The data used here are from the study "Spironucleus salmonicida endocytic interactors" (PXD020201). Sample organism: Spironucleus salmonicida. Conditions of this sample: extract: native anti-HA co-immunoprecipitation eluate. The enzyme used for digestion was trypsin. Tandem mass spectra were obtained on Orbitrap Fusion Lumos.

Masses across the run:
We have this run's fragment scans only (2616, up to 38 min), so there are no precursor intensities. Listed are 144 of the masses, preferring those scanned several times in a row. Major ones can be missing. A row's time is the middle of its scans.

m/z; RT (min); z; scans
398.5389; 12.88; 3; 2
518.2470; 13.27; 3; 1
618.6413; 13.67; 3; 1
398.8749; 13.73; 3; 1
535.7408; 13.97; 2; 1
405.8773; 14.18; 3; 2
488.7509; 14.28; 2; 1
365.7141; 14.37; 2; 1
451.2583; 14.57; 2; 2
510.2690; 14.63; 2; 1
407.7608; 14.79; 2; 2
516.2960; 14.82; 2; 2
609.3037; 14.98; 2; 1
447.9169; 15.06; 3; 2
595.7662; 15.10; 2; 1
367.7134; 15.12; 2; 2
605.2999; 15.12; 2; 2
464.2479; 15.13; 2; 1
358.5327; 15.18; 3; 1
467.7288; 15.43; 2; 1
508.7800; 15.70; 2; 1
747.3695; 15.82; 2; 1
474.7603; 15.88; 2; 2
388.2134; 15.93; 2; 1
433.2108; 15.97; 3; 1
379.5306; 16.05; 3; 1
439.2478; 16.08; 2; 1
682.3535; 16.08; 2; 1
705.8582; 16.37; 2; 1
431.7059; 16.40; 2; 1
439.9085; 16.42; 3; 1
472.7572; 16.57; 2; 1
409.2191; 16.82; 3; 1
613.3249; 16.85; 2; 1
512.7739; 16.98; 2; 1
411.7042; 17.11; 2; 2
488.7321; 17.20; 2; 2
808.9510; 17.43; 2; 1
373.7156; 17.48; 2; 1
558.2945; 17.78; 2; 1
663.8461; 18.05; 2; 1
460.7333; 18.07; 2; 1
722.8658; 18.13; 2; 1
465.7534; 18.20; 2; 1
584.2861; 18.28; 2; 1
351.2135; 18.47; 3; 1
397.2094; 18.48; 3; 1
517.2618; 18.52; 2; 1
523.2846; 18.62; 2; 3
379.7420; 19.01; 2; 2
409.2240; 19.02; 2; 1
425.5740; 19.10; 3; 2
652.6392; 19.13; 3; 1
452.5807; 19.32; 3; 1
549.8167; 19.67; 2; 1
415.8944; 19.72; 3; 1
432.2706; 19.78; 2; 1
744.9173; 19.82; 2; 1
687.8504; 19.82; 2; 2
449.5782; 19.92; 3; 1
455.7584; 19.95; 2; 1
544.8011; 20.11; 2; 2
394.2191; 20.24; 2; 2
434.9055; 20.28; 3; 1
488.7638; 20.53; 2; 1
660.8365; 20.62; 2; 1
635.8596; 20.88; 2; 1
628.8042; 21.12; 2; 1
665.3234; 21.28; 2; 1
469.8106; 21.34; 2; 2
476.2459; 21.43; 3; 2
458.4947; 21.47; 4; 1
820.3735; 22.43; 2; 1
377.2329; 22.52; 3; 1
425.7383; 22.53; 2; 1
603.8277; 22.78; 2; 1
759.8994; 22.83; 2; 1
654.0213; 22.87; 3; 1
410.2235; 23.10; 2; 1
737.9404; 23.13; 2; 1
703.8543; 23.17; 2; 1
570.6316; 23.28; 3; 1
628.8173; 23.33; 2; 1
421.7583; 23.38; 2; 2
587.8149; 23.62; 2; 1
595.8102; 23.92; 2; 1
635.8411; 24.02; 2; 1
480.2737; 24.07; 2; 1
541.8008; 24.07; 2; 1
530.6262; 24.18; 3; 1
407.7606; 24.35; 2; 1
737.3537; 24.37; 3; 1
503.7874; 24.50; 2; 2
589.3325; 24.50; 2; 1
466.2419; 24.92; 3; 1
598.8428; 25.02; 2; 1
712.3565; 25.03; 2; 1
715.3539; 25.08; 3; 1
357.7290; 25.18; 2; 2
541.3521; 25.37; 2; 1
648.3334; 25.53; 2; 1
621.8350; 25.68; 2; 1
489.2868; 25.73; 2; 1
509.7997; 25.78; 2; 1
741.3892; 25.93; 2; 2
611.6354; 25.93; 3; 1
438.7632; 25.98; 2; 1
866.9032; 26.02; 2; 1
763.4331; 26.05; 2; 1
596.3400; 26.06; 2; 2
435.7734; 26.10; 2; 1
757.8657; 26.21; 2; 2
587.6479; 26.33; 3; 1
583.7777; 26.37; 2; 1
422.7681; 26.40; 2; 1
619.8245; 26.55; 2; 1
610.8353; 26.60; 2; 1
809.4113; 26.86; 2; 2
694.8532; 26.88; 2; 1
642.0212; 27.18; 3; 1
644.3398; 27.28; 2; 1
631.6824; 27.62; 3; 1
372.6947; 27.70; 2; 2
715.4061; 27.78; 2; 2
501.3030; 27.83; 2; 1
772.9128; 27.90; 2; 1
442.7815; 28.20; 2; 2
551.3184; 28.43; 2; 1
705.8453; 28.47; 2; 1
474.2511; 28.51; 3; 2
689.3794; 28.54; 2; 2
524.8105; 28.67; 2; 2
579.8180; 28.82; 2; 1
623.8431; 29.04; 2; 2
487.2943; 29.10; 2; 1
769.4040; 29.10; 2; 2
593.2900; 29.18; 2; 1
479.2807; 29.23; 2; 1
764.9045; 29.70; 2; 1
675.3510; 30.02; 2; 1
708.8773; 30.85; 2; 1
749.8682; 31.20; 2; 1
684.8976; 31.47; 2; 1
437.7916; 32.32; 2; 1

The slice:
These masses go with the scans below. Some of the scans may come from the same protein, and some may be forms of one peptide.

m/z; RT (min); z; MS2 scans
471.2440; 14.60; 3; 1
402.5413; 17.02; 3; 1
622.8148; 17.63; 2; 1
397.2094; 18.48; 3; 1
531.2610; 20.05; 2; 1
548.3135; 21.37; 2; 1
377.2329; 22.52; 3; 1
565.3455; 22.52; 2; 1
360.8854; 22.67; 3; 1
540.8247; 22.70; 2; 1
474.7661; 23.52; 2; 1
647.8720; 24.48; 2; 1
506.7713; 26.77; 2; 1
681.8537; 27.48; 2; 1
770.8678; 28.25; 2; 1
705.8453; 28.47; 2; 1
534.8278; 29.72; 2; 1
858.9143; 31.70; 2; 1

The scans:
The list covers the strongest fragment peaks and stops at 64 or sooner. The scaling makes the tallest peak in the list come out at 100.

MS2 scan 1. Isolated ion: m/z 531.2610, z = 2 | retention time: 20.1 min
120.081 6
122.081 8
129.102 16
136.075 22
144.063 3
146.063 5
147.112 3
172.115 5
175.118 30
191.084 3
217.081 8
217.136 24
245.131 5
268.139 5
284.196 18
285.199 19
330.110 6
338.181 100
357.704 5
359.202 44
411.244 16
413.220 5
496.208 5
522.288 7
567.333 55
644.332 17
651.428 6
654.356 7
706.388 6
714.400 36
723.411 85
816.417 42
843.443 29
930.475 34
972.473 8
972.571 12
Assigned peaks:
- y1 +R, 175.118
- y3 +VH, 411.244
- y5 +GV, 567.333
- y6 +F, 714.400
- y6²⁺, 357.704
- y7 +E, 843.443
- y8 +S, 930.475
- y7-H2O²⁺, 413.220
- b3-H2O, 330.110
- a2, 191.084
- F immonium, 120.081
Sequence: MSEFGVVHR (confidence 95%)
Protein: threonine--tRNA ligase (SS50377_10888, V6LW53)

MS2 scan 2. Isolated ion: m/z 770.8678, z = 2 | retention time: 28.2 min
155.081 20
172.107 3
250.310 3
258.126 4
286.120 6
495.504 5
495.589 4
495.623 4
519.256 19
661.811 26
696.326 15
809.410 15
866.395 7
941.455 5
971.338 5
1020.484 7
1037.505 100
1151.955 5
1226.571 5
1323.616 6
Assigned peaks:
- y6, 696.326
- y7 +L, 809.410
- y9 +PM, 1037.505
- y9²⁺, 519.256
- y12²⁺ +PGM, 661.811
- y9-NH3, 1020.484
- internal PG, 155.081
- internal PGM, 286.120
Sequence: FAPGMPMLYNNGTK (confidence 90%)
Protein: threonine--tRNA ligase (SS50377_10888, V6LW53)

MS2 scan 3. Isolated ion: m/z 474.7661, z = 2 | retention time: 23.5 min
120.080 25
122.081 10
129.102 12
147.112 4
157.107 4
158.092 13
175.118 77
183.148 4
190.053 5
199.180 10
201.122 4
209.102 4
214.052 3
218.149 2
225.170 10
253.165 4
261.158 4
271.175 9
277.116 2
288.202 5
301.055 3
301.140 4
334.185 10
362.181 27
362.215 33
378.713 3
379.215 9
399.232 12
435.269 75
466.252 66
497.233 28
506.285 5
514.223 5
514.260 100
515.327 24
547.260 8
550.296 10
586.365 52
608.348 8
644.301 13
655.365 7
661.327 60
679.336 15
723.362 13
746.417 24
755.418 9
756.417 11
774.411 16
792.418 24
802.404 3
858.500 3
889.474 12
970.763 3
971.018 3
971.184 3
Assigned peaks:
- y1 +R, 175.118
- y2 +I, 288.202
- y3 +F, 435.269
- y4 +D, 550.296
- y5 +E, 679.336
- y6 +L, 792.418
- b3 +RLE, 399.232
- b4 +D, 514.260
- b5 +F, 661.327
- b6 +I, 774.411
- y1-H2O, 157.107
- y1-NH3, 158.092
- y2-NH3, 271.175
- b2-NH3, 253.165
- b4-NH3, 497.233
- b5-NH3, 644.301
- a6, 746.417
- prec-NH3²⁺, 466.252
- internal FI, 261.158
- F immonium, 120.080
Sequence: RLEDFIR (confidence 99%)
Protein: threonine--tRNA ligase (SS50377_10888, V6LW53)

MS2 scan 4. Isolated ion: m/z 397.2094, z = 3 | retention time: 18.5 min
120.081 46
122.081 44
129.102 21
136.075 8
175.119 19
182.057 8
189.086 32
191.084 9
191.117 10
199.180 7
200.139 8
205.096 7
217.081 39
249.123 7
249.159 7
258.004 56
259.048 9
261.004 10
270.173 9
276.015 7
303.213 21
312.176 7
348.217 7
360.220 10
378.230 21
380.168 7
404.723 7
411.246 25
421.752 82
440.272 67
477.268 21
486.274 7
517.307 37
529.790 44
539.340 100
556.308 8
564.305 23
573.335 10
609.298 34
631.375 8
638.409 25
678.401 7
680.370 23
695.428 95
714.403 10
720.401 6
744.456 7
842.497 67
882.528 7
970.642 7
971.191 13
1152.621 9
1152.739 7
Relative to scan 1, this peptide measures about 128.10 Da heavier. Shifted by that mass, divided by the ion's charge: that scan's y1 to 303.213 (y2 here), y3 to 539.340 (y4 here), y5 to 695.428 (y6 here), y6 to 842.497 (y7 here), y6²⁺ to 421.752 (y7²⁺ here).
Assigned peaks:
- y2 +RK, 303.213
- y3 +H, 440.272
- y4 +V, 539.340
- y4²⁺, 270.173
- y5 +V, 638.409
- y6 +G, 695.428
- y6²⁺, 348.217
- y7 +F, 842.497
- y7²⁺, 421.752
- y8²⁺ +E, 486.274
- y9²⁺ +S, 529.790
- y1-H2O, 129.102
- y6-NH3, 678.401
- y8-H2O²⁺, 477.268
- a2, 191.084
- internal SE-CO, 189.086
- internal FG, 205.096
- internal SE, 217.081
- F immonium, 120.081
Sequence: MSEFGVVHRK (confidence 99%)
Protein: threonine--tRNA ligase (SS50377_10888, V6LW53)

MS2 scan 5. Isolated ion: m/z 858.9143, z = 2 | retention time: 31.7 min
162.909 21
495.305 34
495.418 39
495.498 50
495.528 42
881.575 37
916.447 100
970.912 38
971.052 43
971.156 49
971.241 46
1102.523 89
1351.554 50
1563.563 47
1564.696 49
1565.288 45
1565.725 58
Assigned peaks:
- y8, 916.447
- y9 +W, 1102.523
Sequence: IGEDSLWDQAENALR (confidence 60%)
Protein: threonine--tRNA ligase (SS50377_10888, V6LW53), if the peptide is right

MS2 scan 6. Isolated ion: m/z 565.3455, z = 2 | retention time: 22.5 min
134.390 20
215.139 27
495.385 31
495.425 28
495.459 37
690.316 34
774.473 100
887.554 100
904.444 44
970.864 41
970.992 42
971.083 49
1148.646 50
Assigned peaks:
- y7, 774.473
- y8 +I, 887.554
- a2, 215.139
Sequence: LEISKVEALK (confidence 60%)
Protein: threonine--tRNA ligase (SS50377_10888, V6LW53), if the peptide is right

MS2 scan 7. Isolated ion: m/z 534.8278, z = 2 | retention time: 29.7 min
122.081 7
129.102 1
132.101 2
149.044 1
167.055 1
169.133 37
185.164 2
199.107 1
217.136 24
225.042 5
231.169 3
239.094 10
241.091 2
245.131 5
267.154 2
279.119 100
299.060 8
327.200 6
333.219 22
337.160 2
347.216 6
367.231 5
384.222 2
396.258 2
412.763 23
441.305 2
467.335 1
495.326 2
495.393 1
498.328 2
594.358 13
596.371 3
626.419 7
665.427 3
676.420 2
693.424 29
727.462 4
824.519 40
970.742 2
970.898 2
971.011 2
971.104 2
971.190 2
Assigned peaks:
- y1 +I, 132.101
- y2 +V, 231.169
- y4 +PL, 441.305
- y5 +G, 498.328
- y6 +K, 626.419
- y7 +T, 727.462
- y8 +P, 824.519
- y8²⁺, 412.763
- b2 +LM, 245.131
- a2, 217.136
- internal PTK, 327.200
- internal GPLV, 367.231
- internal PTKG, 384.222
- internal KGPL, 396.258
- internal PTKGPL, 594.358
Sequence: LMPTKGPLVI (confidence 99%)
Protein: Ribosomal protein L10 (SS50377_14314, V6LND3)

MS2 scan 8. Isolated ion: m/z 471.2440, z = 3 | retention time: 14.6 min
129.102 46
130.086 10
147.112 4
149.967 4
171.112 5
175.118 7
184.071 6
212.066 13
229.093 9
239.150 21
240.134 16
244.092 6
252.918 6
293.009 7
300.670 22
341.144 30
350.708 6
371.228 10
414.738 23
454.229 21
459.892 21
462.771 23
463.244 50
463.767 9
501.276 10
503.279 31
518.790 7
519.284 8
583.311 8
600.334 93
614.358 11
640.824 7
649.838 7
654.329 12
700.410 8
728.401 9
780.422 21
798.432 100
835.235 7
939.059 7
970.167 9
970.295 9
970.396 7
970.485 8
Assigned peaks:
- y1 +K, 147.112
- y4 +DQL, 503.279
- y5 +P, 600.334
- y5²⁺, 300.670
- y7 +PT, 798.432
- y8²⁺ +K, 463.767
- b2 +NN, 229.093
- y1-H2O, 129.102
- y1-NH3, 130.086
- y3-NH3, 371.228
- y5-NH3, 583.311
- y7-H2O, 780.422
- y9-H2O²⁺, 518.790
- y9-NH3²⁺, 519.284
- y11-NH3²⁺, 640.824
- b2-NH3, 212.066
- internal NE, 244.092
- internal PDQ, 341.144
- internal PDQL, 454.229
Sequence: NNEQKPTPDQLK (confidence 98%)
Protein: Phosphoprotein phosphatase 2A regulatory subunit (SS50377_14276, V6LM32)

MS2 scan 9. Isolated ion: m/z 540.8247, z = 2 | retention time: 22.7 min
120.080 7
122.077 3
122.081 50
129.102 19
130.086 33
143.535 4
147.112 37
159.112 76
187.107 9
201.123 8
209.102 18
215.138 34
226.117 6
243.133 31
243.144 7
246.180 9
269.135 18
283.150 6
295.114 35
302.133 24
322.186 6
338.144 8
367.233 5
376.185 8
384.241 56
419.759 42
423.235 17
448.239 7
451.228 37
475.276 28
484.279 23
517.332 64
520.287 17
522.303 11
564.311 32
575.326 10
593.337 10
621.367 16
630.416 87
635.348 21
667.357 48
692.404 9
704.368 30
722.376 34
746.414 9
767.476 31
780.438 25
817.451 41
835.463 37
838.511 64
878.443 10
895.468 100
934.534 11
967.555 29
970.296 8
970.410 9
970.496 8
Assigned peaks:
- y1 +K, 147.112
- y2 +V, 246.180
- y5 +ASL, 517.332
- y6 +I, 630.416
- y7 +H, 767.476
- y7²⁺, 384.241
- y8 +A, 838.511
- y8²⁺, 419.759
- y9 +E, 967.555
- y9²⁺, 484.279
- b2 +IE, 243.133
- b4 +AH, 451.228
- b5 +I, 564.311
- b6 +A, 635.348
- b7 +S, 722.376
- b8 +L, 835.463
- b9 +V, 934.534
- y1-H2O, 129.102
- y1-NH3, 130.086
- y9-H2O²⁺, 475.276
- b7-H2O, 704.368
- b8-H2O, 817.451
- a2, 215.138
- a4, 423.235
- internal SL, 201.123
- internal AH, 209.102
- internal AHI, 322.186
- internal EAH, 338.144
Sequence: IEAHIASLVK (confidence 99%)
Protein: threonine--tRNA ligase (SS50377_10888, V6LW53)

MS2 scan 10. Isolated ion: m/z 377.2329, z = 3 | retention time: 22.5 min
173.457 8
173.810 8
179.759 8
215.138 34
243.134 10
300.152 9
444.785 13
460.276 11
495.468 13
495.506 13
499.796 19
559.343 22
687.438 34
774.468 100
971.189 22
Assigned peaks:
- y4, 460.276
- y5 +V, 559.343
- y6 +K, 687.438
- y7 +S, 774.468
- b2 +LE, 243.134
- y9-H2O²⁺, 499.796
- a2, 215.138
- internal VEA, 300.152
Sequence: LEISKVEALK (confidence 95%)
Protein: threonine--tRNA ligase (SS50377_10888, V6LW53)

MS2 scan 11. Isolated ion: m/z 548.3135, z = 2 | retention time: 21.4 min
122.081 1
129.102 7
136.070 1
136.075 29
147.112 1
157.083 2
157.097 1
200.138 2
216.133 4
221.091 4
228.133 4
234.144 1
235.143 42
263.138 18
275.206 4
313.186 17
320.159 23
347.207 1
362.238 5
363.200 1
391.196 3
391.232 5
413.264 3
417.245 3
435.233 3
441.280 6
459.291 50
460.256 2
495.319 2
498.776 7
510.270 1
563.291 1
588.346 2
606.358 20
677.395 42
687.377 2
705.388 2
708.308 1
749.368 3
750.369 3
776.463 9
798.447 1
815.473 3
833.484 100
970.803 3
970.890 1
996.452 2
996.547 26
Assigned peaks:
- y1 +K, 147.112
- y2 +K, 275.206
- y3 +S, 362.238
- y4 +P, 459.291
- y5 +F, 606.358
- y6 +A, 677.395
- y7 +V, 776.463
- y8 +G, 833.484
- y8²⁺, 417.245
- y9 +Y, 996.547
- y9²⁺, 498.776
- b2 +VY, 263.138
- b3 +G, 320.159
- y1-H2O, 129.102
- y4-H2O, 441.280
- y5-H2O, 588.346
- y8-H2O, 815.473
- a2, 235.143
- internal GV, 157.097
- internal SK, 216.133
- internal YG, 221.091
- internal GVA, 228.133
- internal PSK, 313.186
- internal YGVA, 391.196
- internal FPSK, 460.256
- Y immonium, 136.075
Sequence: VYGVAFPSKK (confidence 99%)
Protein: threonine--tRNA ligase (SS50377_10888, V6LW53)

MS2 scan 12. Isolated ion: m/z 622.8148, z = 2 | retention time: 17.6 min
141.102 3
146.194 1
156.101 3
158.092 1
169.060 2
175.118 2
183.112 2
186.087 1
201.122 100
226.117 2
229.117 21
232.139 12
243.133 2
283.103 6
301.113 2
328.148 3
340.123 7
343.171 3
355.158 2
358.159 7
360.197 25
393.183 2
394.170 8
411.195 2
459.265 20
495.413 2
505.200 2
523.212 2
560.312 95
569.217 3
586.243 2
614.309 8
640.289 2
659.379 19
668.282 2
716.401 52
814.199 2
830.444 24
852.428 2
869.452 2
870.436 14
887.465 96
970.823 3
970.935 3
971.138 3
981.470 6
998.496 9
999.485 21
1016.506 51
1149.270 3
Assigned peaks:
- y1 +R, 175.118
- y2 +G, 232.139
- y3 +Q, 360.197
- y4 +V, 459.265
- y5 +T, 560.312
- y6 +V, 659.379
- y7 +G, 716.401
- y8 +N, 830.444
- y9 +G, 887.465
- y10 +E, 1016.506
- b2 +DI, 229.117
- b3 +E, 358.159
- b6 +GNG, 586.243
- y1-NH3, 158.092
- y3-NH3, 343.171
- y9-H2O, 869.452
- y9-NH3, 870.436
- y10-H2O, 998.496
- y10-NH3, 999.485
- b6-NH3, 569.217
- b7-NH3, 668.282
- a2, 201.122
- internal QG, 186.087
- internal IE, 243.133
- internal EGN-H2O, 283.103
- internal EGN, 301.113
Sequence: DIEGNGVTVQGR (confidence 99%)
Protein: threonine--tRNA ligase (SS50377_10888, V6LW53)

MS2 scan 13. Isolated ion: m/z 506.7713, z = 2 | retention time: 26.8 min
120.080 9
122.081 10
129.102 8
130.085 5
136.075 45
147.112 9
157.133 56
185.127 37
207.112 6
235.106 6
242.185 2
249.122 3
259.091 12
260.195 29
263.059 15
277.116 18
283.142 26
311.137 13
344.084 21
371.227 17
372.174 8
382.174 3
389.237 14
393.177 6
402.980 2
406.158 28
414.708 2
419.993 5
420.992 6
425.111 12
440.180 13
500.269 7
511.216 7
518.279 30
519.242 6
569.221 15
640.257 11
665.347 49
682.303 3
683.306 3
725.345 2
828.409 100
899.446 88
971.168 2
Assigned peaks:
- y1 +K, 147.112
- y2 +L, 260.195
- y3 +E, 389.237
- y4 +E, 518.279
- y5 +F, 665.347
- y6 +Y, 828.409
- y6²⁺, 414.708
- y7 +A, 899.446
- b2 +IA, 185.127
- y1-H2O, 129.102
- y1-NH3, 130.085
- y2-H2O, 242.185
- y3-H2O, 371.227
- y4-H2O, 500.269
- a2, 157.133
- internal AY-CO, 207.112
- internal AY, 235.106
- internal FE-CO, 249.122
- internal EE, 259.091
- internal FE, 277.116
- internal YF-CO, 283.142
- internal YF, 311.137
- internal EEL, 372.174
- internal AYF, 382.174
- internal FEE, 406.158
- internal YFE, 440.180
- internal AYFE, 511.216
- internal FEEL, 519.242
- internal YFEE, 569.221
- F immonium, 120.080
- Y immonium, 136.075
Sequence: IAYFEELK (confidence 99%)
Protein: threonine--tRNA ligase (SS50377_10888, V6LW53)

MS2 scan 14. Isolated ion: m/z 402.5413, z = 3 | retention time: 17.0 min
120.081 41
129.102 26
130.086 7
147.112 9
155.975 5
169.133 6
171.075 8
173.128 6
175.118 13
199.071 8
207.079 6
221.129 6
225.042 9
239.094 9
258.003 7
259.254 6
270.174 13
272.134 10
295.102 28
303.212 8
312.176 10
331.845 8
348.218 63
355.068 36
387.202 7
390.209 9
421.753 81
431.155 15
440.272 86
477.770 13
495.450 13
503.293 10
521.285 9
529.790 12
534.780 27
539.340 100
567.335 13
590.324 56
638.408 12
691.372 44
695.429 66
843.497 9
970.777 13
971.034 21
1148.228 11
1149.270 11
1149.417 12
Relative to scan 4, the neutral mass is about 16.00 Da heavier. Shared peaks include scan 4's y3, y4, y4²⁺, y5, y6, y6²⁺, y7²⁺ and y9²⁺.
Assigned peaks:
- y1 +K, 147.112
- y2 +R, 303.212
- y3 +H, 440.272
- y4 +V, 539.340
- y4²⁺, 270.174
- y5 +V, 638.408
- y6 +G, 695.429
- y6²⁺, 348.218
- y7²⁺ +F, 421.753
- y9²⁺ +SE, 529.790
- y1-H2O, 129.102
- y1-NH3, 130.086
- b2-CH4SO, 171.075
- a2, 207.079
- F immonium, 120.081
Sequence: M[+15.9949]SEFGVVHRK (confidence 99%)
Protein: threonine--tRNA ligase (SS50377_10888, V6LW53)

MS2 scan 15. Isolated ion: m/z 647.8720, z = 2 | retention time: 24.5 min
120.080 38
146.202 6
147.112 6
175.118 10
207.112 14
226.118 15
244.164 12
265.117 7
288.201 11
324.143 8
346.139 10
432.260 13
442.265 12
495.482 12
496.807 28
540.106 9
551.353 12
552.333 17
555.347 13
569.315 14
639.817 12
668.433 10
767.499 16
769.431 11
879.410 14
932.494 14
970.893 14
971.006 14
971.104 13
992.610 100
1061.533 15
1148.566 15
Assigned peaks:
- y1 +K, 147.112
- y2 +P, 244.164
- y4 +PT, 442.265
- y5 +L, 555.347
- y6 +I, 668.433
- y7 +V, 767.499
- y9 +PQ, 992.610
- y9²⁺, 496.807
- internal QP, 226.118
- internal PQVIL, 551.353
Sequence: SSQPQVILPTPK (confidence 99%)
Protein: Uncharacterized protein (SS50377_11161, V6LVC8)

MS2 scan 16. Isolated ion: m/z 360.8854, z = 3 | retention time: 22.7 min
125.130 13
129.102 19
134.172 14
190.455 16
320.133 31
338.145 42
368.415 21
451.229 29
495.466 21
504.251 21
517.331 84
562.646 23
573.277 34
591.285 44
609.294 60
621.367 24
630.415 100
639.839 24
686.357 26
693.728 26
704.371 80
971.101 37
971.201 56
The same neutral mass as scan 9, in a different charge state and at about the same time. The peaks in common include scan 9's b4, y5 and y6.
Assigned peaks:
- y5, 517.331
- y6 +I, 630.415
- b4, 451.229
- y1-H2O, 129.102
- b7-H2O, 704.371
- internal EAH-H2O, 320.133
- internal EAH, 338.145
Sequence: IEAHIASLVK (confidence 60%)
Protein: threonine--tRNA ligase (SS50377_10888, V6LW53), if the peptide is right

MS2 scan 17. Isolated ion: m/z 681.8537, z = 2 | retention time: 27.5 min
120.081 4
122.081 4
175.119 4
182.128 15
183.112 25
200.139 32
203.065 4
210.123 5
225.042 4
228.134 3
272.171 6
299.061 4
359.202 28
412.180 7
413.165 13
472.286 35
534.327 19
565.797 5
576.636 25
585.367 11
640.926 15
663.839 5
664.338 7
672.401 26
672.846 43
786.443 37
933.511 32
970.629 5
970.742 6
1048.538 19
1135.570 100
Assigned peaks:
- y1 +R, 175.119
- y2 +P, 272.171
- y3 +S, 359.202
- y4 +L, 472.286
- y5 +I, 585.367
- y6 +S, 672.401
- y7 +N, 786.443
- y8 +F, 933.511
- y9 +D, 1048.538
- y10 +S, 1135.570
- b2 +QV, 228.134
- b2-H2O, 210.123
- b4-H2O, 412.180
- b4-NH3, 413.165
- a2, 200.139
- prec-H2O²⁺, 672.846
- internal SD, 203.065
- F immonium, 120.081
Sequence: QVSDFNSILSPR (confidence 99%)
Protein: Phosphoprotein phosphatase 2A regulatory subunit (SS50377_14276, V6LM32)

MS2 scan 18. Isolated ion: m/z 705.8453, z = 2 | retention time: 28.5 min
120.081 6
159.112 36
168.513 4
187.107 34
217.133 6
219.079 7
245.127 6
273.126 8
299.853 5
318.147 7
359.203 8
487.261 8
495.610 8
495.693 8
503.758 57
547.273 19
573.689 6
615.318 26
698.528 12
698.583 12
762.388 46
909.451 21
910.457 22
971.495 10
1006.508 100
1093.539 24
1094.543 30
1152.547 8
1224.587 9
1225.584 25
Assigned peaks:
- y3 +SPR, 359.203
- y4 +Q, 487.261
- y5 +Q, 615.318
- y6 +F, 762.388
- y7 +F, 909.451
- y8 +P, 1006.508
- y8²⁺, 503.758
- y9 +S, 1093.539
- y9²⁺, 547.273
- y10 +M, 1224.587
- b2 +SV, 187.107
- b3 +M, 318.147
- a2, 159.112
- internal PF-CO, 217.133
- internal MS, 219.079
- internal PF, 245.127
- F immonium, 120.081
- y7 M+1, 910.457
- y9 M+1, 1094.543
Sequence: SVMSPFFQQSPR (confidence 99%)
Protein: Phosphoprotein phosphatase 2A regulatory subunit (SS50377_14276, V6LM32)

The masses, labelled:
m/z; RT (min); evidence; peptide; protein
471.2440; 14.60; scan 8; NNEQKPTPDQLK; Phosphoprotein phosphatase 2A regulatory subunit (V6LM32)
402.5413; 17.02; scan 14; M[+15.9949]SEFGVVHRK; threonine--tRNA ligase (V6LW53)
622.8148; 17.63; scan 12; DIEGNGVTVQGR; threonine--tRNA ligase (V6LW53)
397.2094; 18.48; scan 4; MSEFGVVHRK; threonine--tRNA ligase (V6LW53)
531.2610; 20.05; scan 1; MSEFGVVHR; threonine--tRNA ligase (V6LW53)
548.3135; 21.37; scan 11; VYGVAFPSKK; threonine--tRNA ligase (V6LW53)
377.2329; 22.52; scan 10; LEISKVEALK; threonine--tRNA ligase (V6LW53)
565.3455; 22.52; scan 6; LEISKVEALK (uncertain); threonine--tRNA ligase (V6LW53), if the peptide is right
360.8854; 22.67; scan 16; IEAHIASLVK (uncertain); threonine--tRNA ligase (V6LW53), if the peptide is right
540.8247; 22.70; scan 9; IEAHIASLVK; threonine--tRNA ligase (V6LW53)
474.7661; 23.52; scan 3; RLEDFIR; threonine--tRNA ligase (V6LW53)
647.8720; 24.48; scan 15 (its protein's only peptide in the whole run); SSQPQVILPTPK; Uncharacterized protein (V6LVC8) (rests on one peptide)
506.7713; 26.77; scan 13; IAYFEELK; threonine--tRNA ligase (V6LW53)
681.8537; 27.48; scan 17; QVSDFNSILSPR; Phosphoprotein phosphatase 2A regulatory subunit (V6LM32)
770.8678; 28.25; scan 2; FAPGMPMLYNNGTK; threonine--tRNA ligase (V6LW53)
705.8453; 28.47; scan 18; SVMSPFFQQSPR; Phosphoprotein phosphatase 2A regulatory subunit (V6LM32)
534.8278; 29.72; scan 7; LMPTKGPLVI; Ribosomal protein L10 (V6LND3)
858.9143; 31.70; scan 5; IGEDSLWDQAENALR (uncertain); threonine--tRNA ligase (V6LW53), if the peptide is right

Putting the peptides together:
- Scans 1, 2, 3, 4, 9, 10, 11, 12, 13 and 14: 9 peptides of threonine--tRNA ligase (SS50377_10888, V6LW53). These scans cover residues 8-15, 140-149, 162-171, 241-250, 282-295, 299-305, 381-390 and 628-639 of its 677 residues. Scans 5, 6 and 16 may belong here too.
- Scans 8, 17 and 18: 3 peptides of Phosphoprotein phosphatase 2A regulatory subunit (SS50377_14276, V6LM32). These scans cover residues 79-102 and 452-463 of its 621 residues.